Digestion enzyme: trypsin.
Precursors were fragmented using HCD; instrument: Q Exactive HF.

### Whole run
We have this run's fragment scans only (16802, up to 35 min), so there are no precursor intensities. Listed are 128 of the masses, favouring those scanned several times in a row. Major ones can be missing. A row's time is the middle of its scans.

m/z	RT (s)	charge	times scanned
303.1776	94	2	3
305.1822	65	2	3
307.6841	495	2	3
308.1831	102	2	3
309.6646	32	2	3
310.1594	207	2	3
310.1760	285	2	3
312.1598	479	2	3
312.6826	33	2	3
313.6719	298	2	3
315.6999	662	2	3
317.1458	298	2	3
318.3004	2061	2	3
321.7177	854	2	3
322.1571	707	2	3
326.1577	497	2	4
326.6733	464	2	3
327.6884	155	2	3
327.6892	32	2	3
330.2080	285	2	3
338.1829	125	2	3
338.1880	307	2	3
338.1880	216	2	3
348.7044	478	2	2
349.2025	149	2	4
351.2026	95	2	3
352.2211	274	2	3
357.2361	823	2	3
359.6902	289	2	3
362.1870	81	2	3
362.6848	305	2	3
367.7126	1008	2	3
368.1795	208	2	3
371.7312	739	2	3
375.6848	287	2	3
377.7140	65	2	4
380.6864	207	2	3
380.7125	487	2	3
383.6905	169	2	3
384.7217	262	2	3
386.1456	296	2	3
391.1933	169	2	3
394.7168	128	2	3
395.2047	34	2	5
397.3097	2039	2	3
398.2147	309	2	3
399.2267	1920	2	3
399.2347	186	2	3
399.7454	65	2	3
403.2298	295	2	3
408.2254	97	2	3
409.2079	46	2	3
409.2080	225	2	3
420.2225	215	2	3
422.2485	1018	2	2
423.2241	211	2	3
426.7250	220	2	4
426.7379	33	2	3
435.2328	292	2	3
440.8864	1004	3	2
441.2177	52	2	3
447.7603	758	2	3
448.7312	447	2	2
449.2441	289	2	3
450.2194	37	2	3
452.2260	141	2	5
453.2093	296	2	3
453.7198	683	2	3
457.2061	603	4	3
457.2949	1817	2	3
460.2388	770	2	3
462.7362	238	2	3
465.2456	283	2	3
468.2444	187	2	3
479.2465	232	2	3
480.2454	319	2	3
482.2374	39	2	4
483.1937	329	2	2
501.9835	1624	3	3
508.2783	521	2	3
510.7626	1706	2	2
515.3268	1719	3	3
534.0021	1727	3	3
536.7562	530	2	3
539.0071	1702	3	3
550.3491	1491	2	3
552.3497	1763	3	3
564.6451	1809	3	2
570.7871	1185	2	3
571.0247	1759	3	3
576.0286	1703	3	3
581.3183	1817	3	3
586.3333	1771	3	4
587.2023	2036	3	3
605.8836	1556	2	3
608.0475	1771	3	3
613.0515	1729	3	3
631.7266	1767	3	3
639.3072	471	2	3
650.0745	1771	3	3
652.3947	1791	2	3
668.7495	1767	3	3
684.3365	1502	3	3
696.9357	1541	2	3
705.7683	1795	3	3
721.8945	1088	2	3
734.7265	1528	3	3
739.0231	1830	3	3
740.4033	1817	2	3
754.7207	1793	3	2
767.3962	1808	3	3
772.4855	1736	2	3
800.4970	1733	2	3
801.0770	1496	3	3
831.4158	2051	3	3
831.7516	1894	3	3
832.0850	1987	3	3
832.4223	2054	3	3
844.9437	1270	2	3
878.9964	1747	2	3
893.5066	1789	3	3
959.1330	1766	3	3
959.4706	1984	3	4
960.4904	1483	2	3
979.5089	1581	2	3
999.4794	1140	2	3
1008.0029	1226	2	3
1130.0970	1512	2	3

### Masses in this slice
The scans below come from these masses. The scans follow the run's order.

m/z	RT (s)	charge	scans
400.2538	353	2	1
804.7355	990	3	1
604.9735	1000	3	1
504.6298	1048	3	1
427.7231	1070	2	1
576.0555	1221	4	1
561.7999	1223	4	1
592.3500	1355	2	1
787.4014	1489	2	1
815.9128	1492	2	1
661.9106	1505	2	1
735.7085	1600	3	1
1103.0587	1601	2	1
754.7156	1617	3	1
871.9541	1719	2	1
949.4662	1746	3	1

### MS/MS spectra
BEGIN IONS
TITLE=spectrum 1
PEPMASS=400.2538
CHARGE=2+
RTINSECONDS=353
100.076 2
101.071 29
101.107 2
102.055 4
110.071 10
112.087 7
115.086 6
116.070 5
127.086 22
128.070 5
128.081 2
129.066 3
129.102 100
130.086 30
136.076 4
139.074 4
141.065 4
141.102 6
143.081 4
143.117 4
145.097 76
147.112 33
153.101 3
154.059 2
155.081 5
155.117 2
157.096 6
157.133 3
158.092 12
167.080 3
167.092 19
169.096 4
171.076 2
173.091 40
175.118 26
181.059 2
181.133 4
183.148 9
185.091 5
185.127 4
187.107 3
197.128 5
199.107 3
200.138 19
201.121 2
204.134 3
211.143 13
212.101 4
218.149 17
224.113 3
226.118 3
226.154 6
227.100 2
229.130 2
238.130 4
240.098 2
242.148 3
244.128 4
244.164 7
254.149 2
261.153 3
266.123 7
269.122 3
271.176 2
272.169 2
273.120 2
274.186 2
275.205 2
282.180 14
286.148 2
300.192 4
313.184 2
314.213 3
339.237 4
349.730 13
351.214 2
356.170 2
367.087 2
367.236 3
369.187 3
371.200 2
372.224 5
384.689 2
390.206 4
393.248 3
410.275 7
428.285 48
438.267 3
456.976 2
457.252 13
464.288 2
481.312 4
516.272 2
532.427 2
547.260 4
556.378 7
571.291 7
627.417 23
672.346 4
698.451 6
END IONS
Ion assignments: y1 +K at 147.112, y2 +A at 218.149, y4 +PL at 428.285, y5 +K at 556.378, y6 +A at 627.417, y6^2 at 314.213, y7 +A at 698.451, y7^2 at 349.730, b2 +TA at 173.091, b3 +A at 244.128, b4 +K at 372.224, y1-H2O at 129.102, y1-NH3 at 130.086, y2-H2O at 200.138, y2-NH3 at 201.121, y4-H2O at 410.275, b2-H2O at 155.081, b3-H2O at 226.118, a2 at 145.097, internal-AAK at 271.176, internal-PLA at 282.180, internal-KPL at 339.237, imm K at 101.107
Top candidate: TAAKPLAK (confident, 99%)

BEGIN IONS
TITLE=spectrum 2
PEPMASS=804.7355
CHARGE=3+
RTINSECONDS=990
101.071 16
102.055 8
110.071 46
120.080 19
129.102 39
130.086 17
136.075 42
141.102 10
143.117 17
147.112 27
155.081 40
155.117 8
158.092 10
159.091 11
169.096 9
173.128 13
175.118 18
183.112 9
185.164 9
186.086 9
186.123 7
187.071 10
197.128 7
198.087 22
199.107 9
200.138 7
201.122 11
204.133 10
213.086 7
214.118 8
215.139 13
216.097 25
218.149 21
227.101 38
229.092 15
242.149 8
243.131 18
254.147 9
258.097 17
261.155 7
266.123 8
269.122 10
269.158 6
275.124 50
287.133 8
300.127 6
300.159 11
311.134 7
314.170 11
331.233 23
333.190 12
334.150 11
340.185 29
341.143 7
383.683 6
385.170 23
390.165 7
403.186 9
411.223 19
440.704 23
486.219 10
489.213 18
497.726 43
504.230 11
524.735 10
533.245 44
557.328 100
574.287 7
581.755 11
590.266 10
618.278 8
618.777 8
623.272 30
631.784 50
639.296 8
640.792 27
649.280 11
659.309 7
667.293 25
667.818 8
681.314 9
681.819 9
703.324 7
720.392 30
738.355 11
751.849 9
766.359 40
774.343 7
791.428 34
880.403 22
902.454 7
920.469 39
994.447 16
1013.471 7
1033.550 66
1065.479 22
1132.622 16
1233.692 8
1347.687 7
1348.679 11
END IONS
Ion assignments: y1 +K at 147.112, y2 +A at 218.149, y3 +L at 331.233, y5 +PE at 557.328, y6 +Y at 720.392, y7 +A at 791.428, y8 +E at 920.469, y9 +L at 1033.550, y10 +V at 1132.622, b2 +HH at 275.124, b3 +Q at 403.186, b4 +T at 504.230, b5 +Y at 667.293, b5^2 at 334.150, b6 +V at 766.359, b6^2 at 383.683, b7 +N at 880.403, b7^2 at 440.704, b8 +N at 994.447, b8^2 at 497.726, b9 +A at 1065.479, b9^2 at 533.245, b10^2 +N at 590.266, b11^2 +T at 640.792, y1-H2O at 129.102, y1-NH3 at 130.086, y2-H2O at 200.138, y2-NH3 at 201.122, y8-H2O at 902.454, b3-H2O at 385.170, b4-H2O at 486.219, b5-H2O at 649.280, b8-NH3^2 at 489.213, b9-NH3^2 at 524.735, b10-NH3^2 at 581.755, b11-H2O^2 at 631.784, b12-H2O^2 at 681.314, b13-NH3^2 at 738.355, a5 at 639.296, internal-NA-CO at 158.092, internal-NA at 186.086, internal-VN-CO at 186.123, internal-NT-H2O at 198.087, internal-PE-CO at 199.107, internal-VN at 214.118, internal-LE-CO at 215.139, internal-NT at 216.097, internal-PE at 227.101, internal-NN at 229.092, internal-LE at 243.131, internal-HQ at 266.123, internal-ANT-H2O at 269.122, internal-ANT at 287.133, internal-NNA at 300.127, internal-LEA at 314.170, internal-PEL at 340.185, internal-YPE at 390.165, internal-PELA at 411.223, imm Q at 101.071, imm E at 102.055, imm H at 110.071, imm Y at 136.075, b12-H2O^2 13C at 681.819
Top candidate: HHQTYVNNANTVLEAYPELAK (confident, 99%)

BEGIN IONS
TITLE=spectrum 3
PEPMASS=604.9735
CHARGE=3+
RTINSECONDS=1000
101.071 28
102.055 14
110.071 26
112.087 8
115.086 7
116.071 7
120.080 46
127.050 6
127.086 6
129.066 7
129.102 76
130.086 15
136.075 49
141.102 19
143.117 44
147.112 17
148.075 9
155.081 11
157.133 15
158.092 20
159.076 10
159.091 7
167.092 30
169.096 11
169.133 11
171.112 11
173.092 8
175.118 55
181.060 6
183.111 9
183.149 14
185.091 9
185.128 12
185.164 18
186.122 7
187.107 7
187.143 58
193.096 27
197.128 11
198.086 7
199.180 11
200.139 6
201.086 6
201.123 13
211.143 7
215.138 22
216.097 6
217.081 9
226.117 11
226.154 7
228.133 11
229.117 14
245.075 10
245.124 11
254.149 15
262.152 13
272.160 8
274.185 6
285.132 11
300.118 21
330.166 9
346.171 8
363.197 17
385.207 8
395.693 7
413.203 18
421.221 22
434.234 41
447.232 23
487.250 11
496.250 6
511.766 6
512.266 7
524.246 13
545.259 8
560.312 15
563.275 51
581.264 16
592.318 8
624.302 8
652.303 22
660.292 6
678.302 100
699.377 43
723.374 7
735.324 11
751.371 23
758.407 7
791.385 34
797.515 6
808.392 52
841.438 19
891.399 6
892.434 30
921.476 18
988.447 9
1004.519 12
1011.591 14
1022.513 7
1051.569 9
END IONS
Ion assignments: y1 +R at 175.118, y2 +S at 262.152, y3 +T at 363.197, y4 +A at 434.234, y5 +E at 563.275, y6 +D at 678.302, y7 +L at 791.385, y8 +T at 892.434, b2 +TD at 217.081, b3 +I at 330.166, b4 +H(+57.02) at 524.246, b5 +G at 581.264, b6 +A at 652.303, b7 +V at 751.371, b8 +G at 808.392, b9 +I at 921.476, b10 +T at 1022.513, b10^2 at 511.766, y1-NH3 at 158.092, y2-NH3 at 245.124, y3-NH3 at 346.171, y6-H2O at 660.292, b8-H2O^2 at 395.693, b10-H2O at 1004.519, a4 at 496.250, a7 at 723.374, internal-GAV at 228.133, internal-GIT-H2O at 254.149, internal-GIT at 272.160, imm E at 102.055, imm H at 110.071, imm R-NH3 at 112.087, b10^2 13C at 512.266
Top candidate: TDIH(+57.02)GAVGITLDEATSR (probable, 85%)

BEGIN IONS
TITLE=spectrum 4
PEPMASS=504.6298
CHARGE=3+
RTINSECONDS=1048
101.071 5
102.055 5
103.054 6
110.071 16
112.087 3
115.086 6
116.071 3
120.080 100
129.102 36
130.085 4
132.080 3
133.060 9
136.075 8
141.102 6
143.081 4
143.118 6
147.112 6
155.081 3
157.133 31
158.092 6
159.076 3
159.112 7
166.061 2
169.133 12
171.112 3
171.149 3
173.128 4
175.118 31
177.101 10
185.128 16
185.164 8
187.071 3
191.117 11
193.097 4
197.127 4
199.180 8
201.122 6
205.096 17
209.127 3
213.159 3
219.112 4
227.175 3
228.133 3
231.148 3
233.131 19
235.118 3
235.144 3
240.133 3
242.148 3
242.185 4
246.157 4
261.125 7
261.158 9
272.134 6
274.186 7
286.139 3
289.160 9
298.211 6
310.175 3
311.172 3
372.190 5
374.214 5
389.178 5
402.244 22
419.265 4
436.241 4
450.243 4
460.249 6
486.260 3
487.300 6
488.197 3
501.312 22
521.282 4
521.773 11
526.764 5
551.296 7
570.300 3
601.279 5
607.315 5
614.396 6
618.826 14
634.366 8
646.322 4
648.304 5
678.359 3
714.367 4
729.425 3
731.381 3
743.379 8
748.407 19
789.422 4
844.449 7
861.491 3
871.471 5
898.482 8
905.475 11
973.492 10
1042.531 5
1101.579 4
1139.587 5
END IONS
Ion assignments: y1 +R at 175.118, y2 +N at 289.160, y3 +I at 402.244, y4 +V at 501.312, y5 +I at 614.396, y6 +D at 729.425, y7 +D at 844.449, y8 +E at 973.492, y9 +K at 1101.579, y9^2 at 551.296, b2 +AL at 185.128, b3 +L at 298.211, b8 at 898.482, y1-NH3 at 158.092, y2-NH3 at 272.134, a2 at 157.133, internal-KEDD at 488.197, imm E at 102.055, imm R-NH3 at 112.087
Top candidate: ALLLKEDDIVINR (confident, 99%)

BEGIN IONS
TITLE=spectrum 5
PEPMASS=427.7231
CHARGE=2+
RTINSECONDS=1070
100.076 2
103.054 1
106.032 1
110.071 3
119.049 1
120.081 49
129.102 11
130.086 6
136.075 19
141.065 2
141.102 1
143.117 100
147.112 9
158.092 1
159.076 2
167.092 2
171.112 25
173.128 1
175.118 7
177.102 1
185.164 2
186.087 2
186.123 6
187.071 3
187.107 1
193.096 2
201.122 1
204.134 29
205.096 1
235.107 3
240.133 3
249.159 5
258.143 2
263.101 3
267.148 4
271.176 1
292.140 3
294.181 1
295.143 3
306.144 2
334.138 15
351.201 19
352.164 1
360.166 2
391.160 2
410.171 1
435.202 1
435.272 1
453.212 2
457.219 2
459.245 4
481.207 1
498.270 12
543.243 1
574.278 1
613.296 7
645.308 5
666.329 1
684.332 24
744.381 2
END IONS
Ion assignments: y1 +K at 147.112, y2 +G at 204.134, y3 +F at 351.201, y4 +F at 498.270, y5 +D at 613.296, y6 +A at 684.332, b2 +AV at 171.112, y1-H2O at 129.102, y1-NH3 at 130.086, y2-H2O at 186.123, y2-NH3 at 187.107, y6-H2O at 666.329, a2 at 143.117, internal-AD-CO at 159.076, internal-FG-CO at 177.102, internal-AD at 187.071, internal-FG at 205.096, internal-DF-CO at 235.107, internal-DF at 263.101, internal-FF-CO at 267.148, internal-FF at 295.143, internal-ADF at 334.138, internal-FFG at 352.164, internal-DFF at 410.171, internal-ADFF at 481.207, imm F at 120.081
Top candidate: AVADFFGK (confident, 99%)

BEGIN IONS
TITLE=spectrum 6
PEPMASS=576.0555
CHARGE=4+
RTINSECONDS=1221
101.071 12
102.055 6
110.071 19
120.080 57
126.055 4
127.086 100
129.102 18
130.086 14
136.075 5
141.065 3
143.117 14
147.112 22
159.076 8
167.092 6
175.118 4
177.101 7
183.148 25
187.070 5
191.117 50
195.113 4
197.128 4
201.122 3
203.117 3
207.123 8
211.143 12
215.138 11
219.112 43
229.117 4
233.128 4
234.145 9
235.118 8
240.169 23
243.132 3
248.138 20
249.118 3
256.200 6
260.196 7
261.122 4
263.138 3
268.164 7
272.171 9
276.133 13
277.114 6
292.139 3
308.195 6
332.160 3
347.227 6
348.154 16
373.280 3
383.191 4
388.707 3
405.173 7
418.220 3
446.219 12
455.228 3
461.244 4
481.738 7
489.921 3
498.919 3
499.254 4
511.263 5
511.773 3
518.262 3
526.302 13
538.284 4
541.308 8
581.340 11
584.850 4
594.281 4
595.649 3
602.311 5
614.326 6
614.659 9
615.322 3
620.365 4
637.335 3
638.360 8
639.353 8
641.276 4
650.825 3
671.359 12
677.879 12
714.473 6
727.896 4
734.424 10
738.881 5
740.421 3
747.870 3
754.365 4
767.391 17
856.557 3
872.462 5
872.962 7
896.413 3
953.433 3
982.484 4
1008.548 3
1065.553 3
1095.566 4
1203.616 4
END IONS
Ion assignments: y1 +K at 147.112, y2 +S at 234.145, y3 +I at 347.227, y4 +H(+57.02) at 541.308, y5 +P at 638.360, y11^2 at 637.335, y13^2 +PY at 767.391, y15^2 +PL at 872.462, y16^3 +P at 614.326, b2 +AF at 219.112, b3 +E at 348.154, y1-H2O at 129.102, y1-NH3 at 130.086, a2 at 191.117, internal-LPP at 308.195, internal-PYA at 332.160, imm Q at 101.071, imm E at 102.055, imm H at 110.071, imm F at 120.080, imm Y at 136.075, y16^3 13C at 614.659, y15^2 13C at 872.962
Top candidate: AFELPPLPYAHDALQPH(+57.02)ISK (likely, 65%) or AFELPPLPYAH(+57.02)DALQPHISK (unlikely, 10%)
Same sequence; the site is what is uncertain.

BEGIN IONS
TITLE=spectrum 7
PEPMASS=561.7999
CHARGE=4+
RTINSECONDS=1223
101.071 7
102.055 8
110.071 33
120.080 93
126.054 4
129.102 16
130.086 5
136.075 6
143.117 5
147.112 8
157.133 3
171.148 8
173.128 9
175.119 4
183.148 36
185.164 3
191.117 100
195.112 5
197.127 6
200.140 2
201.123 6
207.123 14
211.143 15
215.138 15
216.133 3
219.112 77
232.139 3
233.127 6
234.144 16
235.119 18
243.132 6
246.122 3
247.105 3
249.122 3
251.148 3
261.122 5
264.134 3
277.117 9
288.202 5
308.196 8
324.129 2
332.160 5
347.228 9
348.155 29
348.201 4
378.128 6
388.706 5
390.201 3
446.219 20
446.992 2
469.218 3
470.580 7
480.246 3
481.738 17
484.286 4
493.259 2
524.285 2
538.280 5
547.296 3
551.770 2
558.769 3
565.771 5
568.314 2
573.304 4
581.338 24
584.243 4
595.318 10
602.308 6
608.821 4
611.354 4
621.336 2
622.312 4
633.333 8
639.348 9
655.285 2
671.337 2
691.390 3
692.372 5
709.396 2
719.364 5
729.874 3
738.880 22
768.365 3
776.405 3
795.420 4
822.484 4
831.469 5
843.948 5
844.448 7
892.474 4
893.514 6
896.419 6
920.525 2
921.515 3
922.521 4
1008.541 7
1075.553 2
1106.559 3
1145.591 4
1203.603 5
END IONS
Ion assignments: y1 +K at 147.112, y2 +S at 234.144, y3 +I at 347.228, y4 +H at 484.286, y5 +P at 581.338, y6 +Q at 709.396, y7 +L at 822.484, y8 +A at 893.514, y9 +D at 1008.541, y10 +H at 1145.591, y10^2 at 573.304, y11^2 +A at 608.821, y13^2 +PY at 738.880, y14^2 +L at 795.420, y15^2 +P at 843.948, y16^2 +P at 892.474, y16^3 at 595.318, b2 +AF at 219.112, b3 +E at 348.155, y1-H2O at 129.102, y1-NH3 at 130.086, y2-H2O at 216.133, y6-H2O at 691.390, y6-NH3 at 692.372, y13-H2O^2 at 729.874, a2 at 191.117, internal-IS-CO at 173.128, internal-LP-CO at 183.148, internal-PP at 195.112, internal-IS at 201.123, internal-PH-CO at 207.123, internal-LP at 211.143, internal-EL-CO at 215.138, internal-PY-CO at 233.127, internal-PH at 235.119, internal-EL at 243.132, internal-FE-CO at 249.122, internal-HI at 251.148, internal-PY at 261.122, internal-FE at 277.117, internal-LPP at 308.196, internal-AHD at 324.129, internal-PYA at 332.160, internal-PHI at 348.201, internal-FEL at 390.201, internal-PYAH at 469.218, internal-PPLPY at 568.314, internal-PYAHD at 584.243, internal-PPLPYA at 639.348, internal-PYAHDA at 655.285, imm Q at 101.071, imm E at 102.055, imm H at 110.071, imm F at 120.080, imm Y at 136.075, y15^2 13C at 844.448
Top candidate: AFELPPLPYAHDALQPHISK (confident, 99%)

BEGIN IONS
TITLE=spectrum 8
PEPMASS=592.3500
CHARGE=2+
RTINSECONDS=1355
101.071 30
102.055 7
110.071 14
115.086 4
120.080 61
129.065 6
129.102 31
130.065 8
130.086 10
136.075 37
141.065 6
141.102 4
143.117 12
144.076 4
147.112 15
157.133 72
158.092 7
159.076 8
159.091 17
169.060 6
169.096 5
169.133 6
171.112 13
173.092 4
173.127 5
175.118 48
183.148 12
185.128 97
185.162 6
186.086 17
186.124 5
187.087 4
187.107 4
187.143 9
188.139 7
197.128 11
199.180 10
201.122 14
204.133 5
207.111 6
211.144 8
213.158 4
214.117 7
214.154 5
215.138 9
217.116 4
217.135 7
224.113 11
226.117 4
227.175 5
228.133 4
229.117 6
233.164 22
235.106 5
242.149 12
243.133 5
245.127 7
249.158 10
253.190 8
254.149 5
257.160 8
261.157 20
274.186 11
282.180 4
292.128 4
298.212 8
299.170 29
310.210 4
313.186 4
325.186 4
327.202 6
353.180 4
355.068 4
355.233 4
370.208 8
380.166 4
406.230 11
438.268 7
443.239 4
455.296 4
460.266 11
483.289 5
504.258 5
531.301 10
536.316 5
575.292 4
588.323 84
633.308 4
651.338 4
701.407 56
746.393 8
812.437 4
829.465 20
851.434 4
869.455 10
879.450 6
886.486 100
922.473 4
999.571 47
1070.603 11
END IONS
Ion assignments: y1 +R at 175.118, y2 +V at 274.186, y3 +W at 460.266, y4 +A at 531.301, y5 +G at 588.323, y6 +L at 701.407, y7 +Q at 829.465, y8 +G at 886.486, y9 +L at 999.571, y10 +A at 1070.603, b2 +LA at 185.128, b3 +L at 298.212, b4 +G at 355.233, b5 +Q at 483.289, y1-NH3 at 158.092, y2-NH3 at 257.160, y3-NH3 at 443.239, y7-NH3 at 812.437, y8-NH3 at 869.455, a2 at 157.133, a5 at 455.296, internal-GA at 129.065, internal-LG-CO at 143.117, internal-LG at 171.112, internal-GQ at 186.086, internal-QL-CO at 214.154, internal-QL at 242.149, internal-LGQ at 299.170, internal-ALGQ at 370.208, imm Q at 101.071, imm W at 159.091
Top candidate: LALGQLGAWVR (confident, 99%)

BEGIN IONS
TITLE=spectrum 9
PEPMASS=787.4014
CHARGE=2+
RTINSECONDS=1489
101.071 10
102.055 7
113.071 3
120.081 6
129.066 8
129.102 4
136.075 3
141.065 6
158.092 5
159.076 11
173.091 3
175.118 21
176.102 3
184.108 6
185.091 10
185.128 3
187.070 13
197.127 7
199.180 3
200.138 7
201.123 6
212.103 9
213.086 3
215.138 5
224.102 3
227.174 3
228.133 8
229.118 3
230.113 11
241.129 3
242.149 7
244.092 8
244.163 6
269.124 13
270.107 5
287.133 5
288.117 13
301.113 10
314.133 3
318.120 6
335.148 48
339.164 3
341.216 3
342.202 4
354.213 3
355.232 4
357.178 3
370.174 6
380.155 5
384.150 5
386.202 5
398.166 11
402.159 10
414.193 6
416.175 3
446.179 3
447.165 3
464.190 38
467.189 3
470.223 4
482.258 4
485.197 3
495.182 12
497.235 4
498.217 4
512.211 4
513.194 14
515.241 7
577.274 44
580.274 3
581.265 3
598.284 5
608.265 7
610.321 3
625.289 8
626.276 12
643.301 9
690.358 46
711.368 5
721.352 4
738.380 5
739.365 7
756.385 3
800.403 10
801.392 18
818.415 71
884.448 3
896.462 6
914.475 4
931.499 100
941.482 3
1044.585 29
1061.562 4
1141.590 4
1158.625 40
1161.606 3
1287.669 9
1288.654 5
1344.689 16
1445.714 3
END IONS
Ion assignments: y1 +R at 175.118, y2 +C(+57.02) at 335.148, y3 +E at 464.190, y4 +L at 577.274, y5 +L at 690.358, y6 +Q at 818.415, y7 +L at 931.499, y8 +L at 1044.585, y9 +N at 1158.625, y10 +E at 1287.669, y11 +G at 1344.689, b2 +GA at 129.066, b3 +T at 230.113, b4 +G at 287.133, b5 +E at 416.175, b7 +NL at 643.301, b8 +L at 756.385, b9 +Q at 884.448, y1-NH3 at 158.092, y2-NH3 at 318.120, y3-H2O at 446.179, y3-NH3 at 447.165, y6-H2O at 800.403, y6-NH3 at 801.392, y7-NH3 at 914.475, y9-NH3 at 1141.590, b3-H2O at 212.103, b4-H2O at 269.124, b5-H2O at 398.166, b6-H2O at 512.211, b6-NH3 at 513.194, b7-H2O at 625.289, b7-NH3 at 626.276, b8-H2O at 738.380, b8-NH3 at 739.365, a2 at 101.071, internal-TG-H2O at 141.065, internal-TG at 159.076, internal-AT at 173.091, internal-GE at 187.070, internal-LL-CO at 199.180, internal-NL-CO at 200.138, internal-LL at 227.174, internal-NL at 228.133, internal-LQ at 242.149, internal-EN at 244.092, internal-TGE-H2O at 270.107, internal-TGE at 288.117, internal-GEN at 301.113, internal-ENL-H2O at 339.164, internal-NLL at 341.216, internal-LLQ at 355.232, internal-ENL at 357.178, internal-TGEN at 402.159, imm E at 102.055
Top candidate: GATGENLLQLLEC(+57.02)R (confident, 99%)

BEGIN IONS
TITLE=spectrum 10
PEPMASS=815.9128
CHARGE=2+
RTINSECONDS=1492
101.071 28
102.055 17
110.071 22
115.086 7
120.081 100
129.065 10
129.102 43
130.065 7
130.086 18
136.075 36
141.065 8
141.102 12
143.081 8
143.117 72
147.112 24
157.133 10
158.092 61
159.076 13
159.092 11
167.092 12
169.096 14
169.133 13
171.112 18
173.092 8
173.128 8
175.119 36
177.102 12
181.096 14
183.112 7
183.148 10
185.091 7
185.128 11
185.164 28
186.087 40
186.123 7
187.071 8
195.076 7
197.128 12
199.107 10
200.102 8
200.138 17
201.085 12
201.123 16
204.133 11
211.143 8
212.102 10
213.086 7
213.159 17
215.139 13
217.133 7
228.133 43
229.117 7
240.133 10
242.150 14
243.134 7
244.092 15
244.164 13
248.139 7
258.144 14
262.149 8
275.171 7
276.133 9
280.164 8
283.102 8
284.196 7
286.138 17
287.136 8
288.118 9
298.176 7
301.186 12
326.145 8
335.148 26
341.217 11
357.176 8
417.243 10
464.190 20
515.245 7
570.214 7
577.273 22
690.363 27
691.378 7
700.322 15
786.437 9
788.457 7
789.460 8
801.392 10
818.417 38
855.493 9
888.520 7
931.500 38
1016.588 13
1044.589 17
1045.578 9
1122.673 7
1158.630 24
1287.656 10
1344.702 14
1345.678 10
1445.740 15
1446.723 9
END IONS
Relative to scan 9, this peptide measures about 57.02 Da heavier. Shared peaks include that scan's y4, y5, y6, y7, y8, y9, y10 and y11. Shifted by that mass: that scan's b2 to 186.087, b3 to 287.136, b7 to 700.322.
Ion assignments: y1 +R at 175.119, y2 +C(+57.02) at 335.148, y3 +E at 464.190, y4 +L at 577.273, y5 +L at 690.363, y6 +Q at 818.417, y7 +L at 931.500, y8 +L at 1044.589, y9 +N at 1158.630, y10 +E at 1287.656, y11 +G at 1344.702, y12 +T at 1445.740, b2 +(+57.02)-GA at 186.087, b3 +T at 287.136, b7 at 700.322, y6-NH3 at 801.392, b4-H2O at 326.145, b6-NH3 at 570.214, a2 at 158.092, internal-TGE at 288.118, internal-NLL at 341.217, internal-ENL at 357.176, imm Q at 101.071, imm E at 102.055
Top candidate: (+57.02)-GATGENLLQLLEC(+57.02)R (likely, 70%)

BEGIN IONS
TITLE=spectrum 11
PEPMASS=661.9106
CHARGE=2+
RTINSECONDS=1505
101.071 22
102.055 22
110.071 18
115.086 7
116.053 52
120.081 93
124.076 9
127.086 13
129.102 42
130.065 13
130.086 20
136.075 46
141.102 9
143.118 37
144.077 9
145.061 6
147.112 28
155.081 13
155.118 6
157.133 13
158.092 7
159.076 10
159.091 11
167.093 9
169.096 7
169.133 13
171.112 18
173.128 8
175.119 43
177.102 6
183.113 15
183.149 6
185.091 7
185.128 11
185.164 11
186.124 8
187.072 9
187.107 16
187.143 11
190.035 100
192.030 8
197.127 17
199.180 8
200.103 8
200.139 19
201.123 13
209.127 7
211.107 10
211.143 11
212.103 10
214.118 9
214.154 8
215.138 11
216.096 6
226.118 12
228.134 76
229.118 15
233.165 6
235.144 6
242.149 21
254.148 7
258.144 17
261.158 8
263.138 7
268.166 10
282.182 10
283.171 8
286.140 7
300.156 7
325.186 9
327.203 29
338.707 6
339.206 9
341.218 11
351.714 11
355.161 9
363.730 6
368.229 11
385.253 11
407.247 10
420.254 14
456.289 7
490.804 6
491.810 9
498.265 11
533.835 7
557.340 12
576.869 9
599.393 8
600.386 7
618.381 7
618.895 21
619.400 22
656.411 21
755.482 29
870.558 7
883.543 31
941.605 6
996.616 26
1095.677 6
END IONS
Ion assignments: y1 +R at 175.119, y3 +PL at 385.253, y4 +A at 456.289, y5 +T at 557.340, y6 +V at 656.411, y7 +V at 755.482, y8 +Q at 883.543, y9 +L at 996.616, y10 +V at 1095.677, b2 +LN at 228.134, b3 +V at 327.203, y1-NH3 at 158.092, y3-NH3 at 368.229, b2-NH3 at 211.107, a2 at 200.139, internal-APL at 282.182, internal-VLQ at 341.218, imm Q at 101.071
Top candidate: LNVLQVVTAPLR (confident, 99%)

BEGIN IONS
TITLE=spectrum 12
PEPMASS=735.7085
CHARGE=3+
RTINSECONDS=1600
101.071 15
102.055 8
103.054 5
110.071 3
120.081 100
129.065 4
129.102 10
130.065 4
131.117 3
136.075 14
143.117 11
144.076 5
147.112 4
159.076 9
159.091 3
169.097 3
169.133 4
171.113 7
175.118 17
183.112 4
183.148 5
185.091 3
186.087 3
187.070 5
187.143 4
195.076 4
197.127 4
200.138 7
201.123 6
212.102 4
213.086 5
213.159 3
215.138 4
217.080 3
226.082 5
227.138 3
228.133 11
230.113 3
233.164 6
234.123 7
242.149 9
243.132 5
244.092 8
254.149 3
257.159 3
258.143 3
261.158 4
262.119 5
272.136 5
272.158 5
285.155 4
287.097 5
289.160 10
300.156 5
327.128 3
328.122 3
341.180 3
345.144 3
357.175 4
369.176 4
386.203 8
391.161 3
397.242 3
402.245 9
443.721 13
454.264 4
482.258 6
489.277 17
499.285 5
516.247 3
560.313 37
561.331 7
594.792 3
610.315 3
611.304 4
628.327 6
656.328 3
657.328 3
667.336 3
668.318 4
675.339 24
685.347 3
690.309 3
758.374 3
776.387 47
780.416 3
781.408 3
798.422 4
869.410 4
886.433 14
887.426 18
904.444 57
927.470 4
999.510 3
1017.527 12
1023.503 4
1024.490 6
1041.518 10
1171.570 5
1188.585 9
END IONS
Ion assignments: y1 +R at 175.118, y2 +N at 289.160, y3 +I at 402.245, y4 +S at 489.277, y5 +A at 560.313, y6 +D at 675.339, y7 +T at 776.387, y8 +Q at 904.444, y9 +I at 1017.527, b2 +TG at 159.076, b3 +L at 272.158, b4 +N at 386.203, b5 +L at 499.285, b6 +E at 628.327, b7 +G at 685.347, b9 +LE at 927.470, b10 +N at 1041.518, b11 +F at 1188.585, y2-NH3 at 272.136, y6-H2O at 657.328, y7-H2O at 758.374, y8-H2O at 886.433, y8-NH3 at 887.426, y8-H2O^2 at 443.721, y9-H2O at 999.510, b3-H2O at 254.149, b4-NH3 at 369.176, b5-NH3 at 482.258, b6-H2O at 610.315, b6-NH3 at 611.304, b7-H2O at 667.336, b7-NH3 at 668.318, b8-H2O at 780.416, b8-NH3 at 781.408, b10-H2O at 1023.503, b10-NH3 at 1024.490, internal-GL-CO at 143.117, internal-GL at 171.113, internal-SI-H2O at 183.112, internal-EG at 187.070, internal-LN-CO at 200.138, internal-SI at 201.123, internal-QT-H2O at 212.102, internal-LE-CO at 215.138, internal-TD at 217.080, internal-EN-H2O at 226.082, internal-LN at 228.133, internal-QT at 230.113, internal-FI-CO at 233.164, internal-NF-CO at 234.123, internal-IQ at 242.149, internal-LE at 243.132, internal-EN at 244.092, internal-FI at 261.158, internal-NF at 262.119, internal-GLN at 285.155, internal-LEG at 300.156, internal-NLE at 357.175, internal-ENF at 391.161, imm Q at 101.071, imm E at 102.055, imm F at 120.081
Top candidate: TGLNLEGLENFIQTDASINR (confident, 99%)

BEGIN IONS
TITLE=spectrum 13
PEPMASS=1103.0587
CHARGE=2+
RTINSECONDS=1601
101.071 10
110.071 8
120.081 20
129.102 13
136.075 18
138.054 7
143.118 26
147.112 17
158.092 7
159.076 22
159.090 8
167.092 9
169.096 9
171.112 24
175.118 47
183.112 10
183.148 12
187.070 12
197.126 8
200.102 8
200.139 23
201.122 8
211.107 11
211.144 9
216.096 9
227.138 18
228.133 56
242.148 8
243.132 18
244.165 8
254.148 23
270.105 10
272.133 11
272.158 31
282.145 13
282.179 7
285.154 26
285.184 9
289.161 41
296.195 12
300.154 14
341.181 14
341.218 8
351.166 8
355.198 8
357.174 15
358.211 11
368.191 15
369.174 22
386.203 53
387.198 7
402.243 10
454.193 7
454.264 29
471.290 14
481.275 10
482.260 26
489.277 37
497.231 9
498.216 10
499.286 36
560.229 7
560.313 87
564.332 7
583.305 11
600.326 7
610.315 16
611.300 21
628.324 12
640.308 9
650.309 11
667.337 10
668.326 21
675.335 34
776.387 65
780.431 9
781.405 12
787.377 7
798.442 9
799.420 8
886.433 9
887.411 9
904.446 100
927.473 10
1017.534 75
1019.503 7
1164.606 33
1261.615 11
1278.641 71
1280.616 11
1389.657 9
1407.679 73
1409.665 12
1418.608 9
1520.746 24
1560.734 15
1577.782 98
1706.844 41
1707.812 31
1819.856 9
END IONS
Same neutral mass as scan 12, at another charge and at about the same time. The peaks in common include scan 12's y2, y3, y4, y5, y6, y7, y8 and y9.
Ion assignments: y1 +R at 175.118, y2 +N at 289.161, y3 +I at 402.243, y4 +S at 489.277, y5 +A at 560.313, y6 +D at 675.335, y7 +T at 776.387, y8 +Q at 904.446, y9 +I at 1017.534, y10 +F at 1164.606, y11 +N at 1278.641, y12 +E at 1407.679, y13 +L at 1520.746, y14 +G at 1577.782, y15 +E at 1706.844, b2 +TG at 159.076, b3 +L at 272.158, b4 +N at 386.203, b5 +L at 499.286, b6 +E at 628.324, b8 +GL at 798.442, b9 +E at 927.473, y1-NH3 at 158.092, y2-NH3 at 272.133, y8-H2O at 886.433, y8-NH3 at 887.411, y11-NH3 at 1261.615, y12-H2O at 1389.657, b3-H2O at 254.148, b4-H2O at 368.191, b4-NH3 at 369.174, b5-H2O at 481.275, b5-NH3 at 482.260, b6-H2O at 610.315, b6-NH3 at 611.300, b7-H2O at 667.337, b7-NH3 at 668.326, b8-H2O at 780.431, b8-NH3 at 781.405, a3 at 244.165, a5 at 471.290, internal-GL-CO at 143.118, internal-GL at 171.112, internal-SI-H2O at 183.112, internal-EG at 187.070, internal-LN-CO at 200.139, internal-SI at 201.122, internal-LN at 228.133, internal-IQ at 242.148, internal-LE at 243.132, internal-LEG-H2O at 282.145, internal-GLN at 285.154, internal-LEG at 300.154, internal-LNL at 341.218, internal-NLE at 357.174, imm Q at 101.071, imm F at 120.081
Top candidate: TGLNLEGLENFIQTDASINR (confident, 99%)

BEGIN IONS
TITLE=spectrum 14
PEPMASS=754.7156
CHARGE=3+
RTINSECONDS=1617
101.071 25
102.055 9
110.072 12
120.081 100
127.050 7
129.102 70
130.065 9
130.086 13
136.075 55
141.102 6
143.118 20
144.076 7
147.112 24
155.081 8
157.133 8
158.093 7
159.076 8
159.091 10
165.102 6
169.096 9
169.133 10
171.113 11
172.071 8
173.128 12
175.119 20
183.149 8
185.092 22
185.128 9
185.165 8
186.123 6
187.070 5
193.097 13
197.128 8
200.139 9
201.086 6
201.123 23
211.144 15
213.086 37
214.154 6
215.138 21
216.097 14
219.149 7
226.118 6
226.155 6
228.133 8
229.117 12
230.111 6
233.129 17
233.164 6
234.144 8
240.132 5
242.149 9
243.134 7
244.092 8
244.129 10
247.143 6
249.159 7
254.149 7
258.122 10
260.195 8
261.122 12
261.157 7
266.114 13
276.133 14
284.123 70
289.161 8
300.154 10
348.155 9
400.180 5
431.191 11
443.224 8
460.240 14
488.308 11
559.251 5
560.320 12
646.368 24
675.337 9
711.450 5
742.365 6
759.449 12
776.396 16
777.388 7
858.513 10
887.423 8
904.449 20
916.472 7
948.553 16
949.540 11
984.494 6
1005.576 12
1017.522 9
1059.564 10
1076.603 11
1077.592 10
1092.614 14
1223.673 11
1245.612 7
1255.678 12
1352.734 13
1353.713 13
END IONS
Compared with scan 12, the neutral mass is about 57.02 Da heavier. Recurring here: scan 12's y1, y2, y5, y6, y7, y8 and y9. Shifted by that mass: scan 12's b2 to 216.097, b4 to 443.224, b7 to 742.365, b9 to 984.494, b11 to 1245.612.
Ion assignments: y1 +R at 175.119, y2 +N at 289.161, y5 +ASI at 560.320, y6 +D at 675.337, y7 +T at 776.396, y8 +Q at 904.449, y9 +I at 1017.522, b1 +(+57.02)-T at 159.076, b2 +G at 216.097, b4 +LN at 443.224, b7 +LEG at 742.365, b9 +LE at 984.494, b11 +NF at 1245.612, y1-NH3 at 158.093, y8-NH3 at 887.423, imm Q at 101.071, imm E at 102.055, imm F at 120.081
Top candidate: (+57.02)-TGLNLEGLENFIQTDASINR (likely, 65%)

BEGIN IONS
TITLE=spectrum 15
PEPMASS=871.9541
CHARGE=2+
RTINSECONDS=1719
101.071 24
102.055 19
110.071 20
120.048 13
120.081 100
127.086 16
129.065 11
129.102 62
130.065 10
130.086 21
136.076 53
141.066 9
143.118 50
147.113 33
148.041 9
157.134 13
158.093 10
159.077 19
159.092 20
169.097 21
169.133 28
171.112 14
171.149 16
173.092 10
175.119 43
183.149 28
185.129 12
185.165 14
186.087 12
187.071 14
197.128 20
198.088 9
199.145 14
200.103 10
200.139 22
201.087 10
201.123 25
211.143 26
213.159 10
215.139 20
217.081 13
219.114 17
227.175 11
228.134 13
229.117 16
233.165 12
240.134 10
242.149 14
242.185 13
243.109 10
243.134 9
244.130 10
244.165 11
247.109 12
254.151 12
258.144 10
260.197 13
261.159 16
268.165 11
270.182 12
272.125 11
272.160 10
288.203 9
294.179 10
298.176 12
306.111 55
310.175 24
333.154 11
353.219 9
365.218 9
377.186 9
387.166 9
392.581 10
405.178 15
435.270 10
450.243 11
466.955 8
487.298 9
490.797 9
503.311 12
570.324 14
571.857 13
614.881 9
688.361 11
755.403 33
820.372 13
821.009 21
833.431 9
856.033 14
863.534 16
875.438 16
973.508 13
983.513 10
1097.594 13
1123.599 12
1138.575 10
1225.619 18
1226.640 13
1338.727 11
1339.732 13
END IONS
Ion assignments: y1 +K at 147.113, y2 +Y at 310.175, y4 +FL at 570.324, y6 +GQ at 755.403, y11 at 1338.727, b2 +SA at 159.077, b3 +M(+15.99) at 306.111, b4 +V at 405.178, y1-H2O at 129.102, y1-NH3 at 130.086, b2-H2O at 141.066, b4-H2O at 387.166, a4 at 377.186, internal-GQF at 333.154, imm Q at 101.071, imm E at 102.055, imm F at 120.081, imm Y at 136.076, y11 13C at 1339.732
Top candidate: SAM(+15.99)VLEDLIGQFLYK (confident, 99%)

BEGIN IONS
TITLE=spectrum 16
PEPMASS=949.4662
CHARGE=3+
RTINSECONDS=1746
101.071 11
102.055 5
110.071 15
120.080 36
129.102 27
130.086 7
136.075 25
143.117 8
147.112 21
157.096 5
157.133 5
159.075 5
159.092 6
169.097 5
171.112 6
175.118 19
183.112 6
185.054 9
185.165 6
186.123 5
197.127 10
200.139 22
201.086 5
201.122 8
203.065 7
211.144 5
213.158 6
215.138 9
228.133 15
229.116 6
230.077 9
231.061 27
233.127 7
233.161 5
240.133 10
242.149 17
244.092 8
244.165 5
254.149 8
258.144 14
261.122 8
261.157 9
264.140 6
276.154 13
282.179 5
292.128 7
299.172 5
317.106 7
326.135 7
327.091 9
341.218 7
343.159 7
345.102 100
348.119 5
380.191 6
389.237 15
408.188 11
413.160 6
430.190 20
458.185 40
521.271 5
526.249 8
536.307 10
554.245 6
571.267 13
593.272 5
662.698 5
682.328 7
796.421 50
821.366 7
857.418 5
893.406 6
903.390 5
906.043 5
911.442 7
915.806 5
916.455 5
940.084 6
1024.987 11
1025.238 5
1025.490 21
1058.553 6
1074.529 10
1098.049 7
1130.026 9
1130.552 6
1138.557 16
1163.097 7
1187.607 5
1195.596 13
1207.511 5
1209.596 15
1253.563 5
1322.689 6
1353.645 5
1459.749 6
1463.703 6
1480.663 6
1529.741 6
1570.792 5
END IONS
Ion assignments: y1 +K at 147.112, y2 +E at 276.154, y3 +I at 389.237, y4 +F at 536.307, y6 +PY at 796.421, y7 +D at 911.442, y8 +N at 1025.490, y9 +L at 1138.557, y10 +A at 1209.596, y11 +I at 1322.689, y12 +H at 1459.749, y17^2 at 1024.987, b2 +DD at 231.061, b3 +N at 345.102, b4 +L at 458.185, b5 +L at 571.267, b19^2 at 1074.529, y1-H2O at 129.102, y1-NH3 at 130.086, y2-H2O at 258.144, y13-H2O at 1570.792, b3-H2O at 327.091, b5-NH3 at 554.245, a2 at 203.065, a3 at 317.106, a4 at 430.190, internal-VA-CO at 143.117, internal-VA at 171.112, internal-NL-CO at 200.139, internal-NL at 228.133, internal-DN at 230.077, internal-PY-CO at 233.127, internal-FI-CO at 233.161, internal-LQ at 242.149, internal-PY at 261.122, internal-FI at 261.157, internal-QVA at 299.172, internal-NLL at 341.218, internal-DNL at 343.159, internal-AM(+15.99)E at 348.119, internal-LEH at 380.191, internal-PYF at 408.188, internal-PYFI at 521.271, imm Q at 101.071, imm E at 102.055, imm H at 110.071, imm F at 120.080, imm Y at 136.075
Top candidate: DDNLLQVAM(+15.99)ELEHIALNDPYFIEK (confident, 99%)

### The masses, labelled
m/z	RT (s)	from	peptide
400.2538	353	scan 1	TAAKPLAK
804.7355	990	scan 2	HHQTYVNNANTVLEAYPELAK
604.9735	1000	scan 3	TDIH(+57.02)GAVGITLDEATSR
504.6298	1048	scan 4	ALLLKEDDIVINR
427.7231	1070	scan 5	AVADFFGK
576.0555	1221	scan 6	AFELPPLPYAHDALQPH(+57.02)ISK (uncertain)
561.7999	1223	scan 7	AFELPPLPYAHDALQPHISK
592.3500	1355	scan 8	LALGQLGAWVR
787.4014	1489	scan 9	GATGENLLQLLEC(+57.02)R
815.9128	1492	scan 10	(+57.02)-GATGENLLQLLEC(+57.02)R (uncertain)
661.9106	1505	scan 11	LNVLQVVTAPLR
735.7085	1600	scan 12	TGLNLEGLENFIQTDASINR
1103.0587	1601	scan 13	TGLNLEGLENFIQTDASINR
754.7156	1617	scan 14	(+57.02)-TGLNLEGLENFIQTDASINR (uncertain)
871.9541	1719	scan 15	SAM(+15.99)VLEDLIGQFLYK
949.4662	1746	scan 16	DDNLLQVAM(+15.99)ELEHIALNDPYFIEK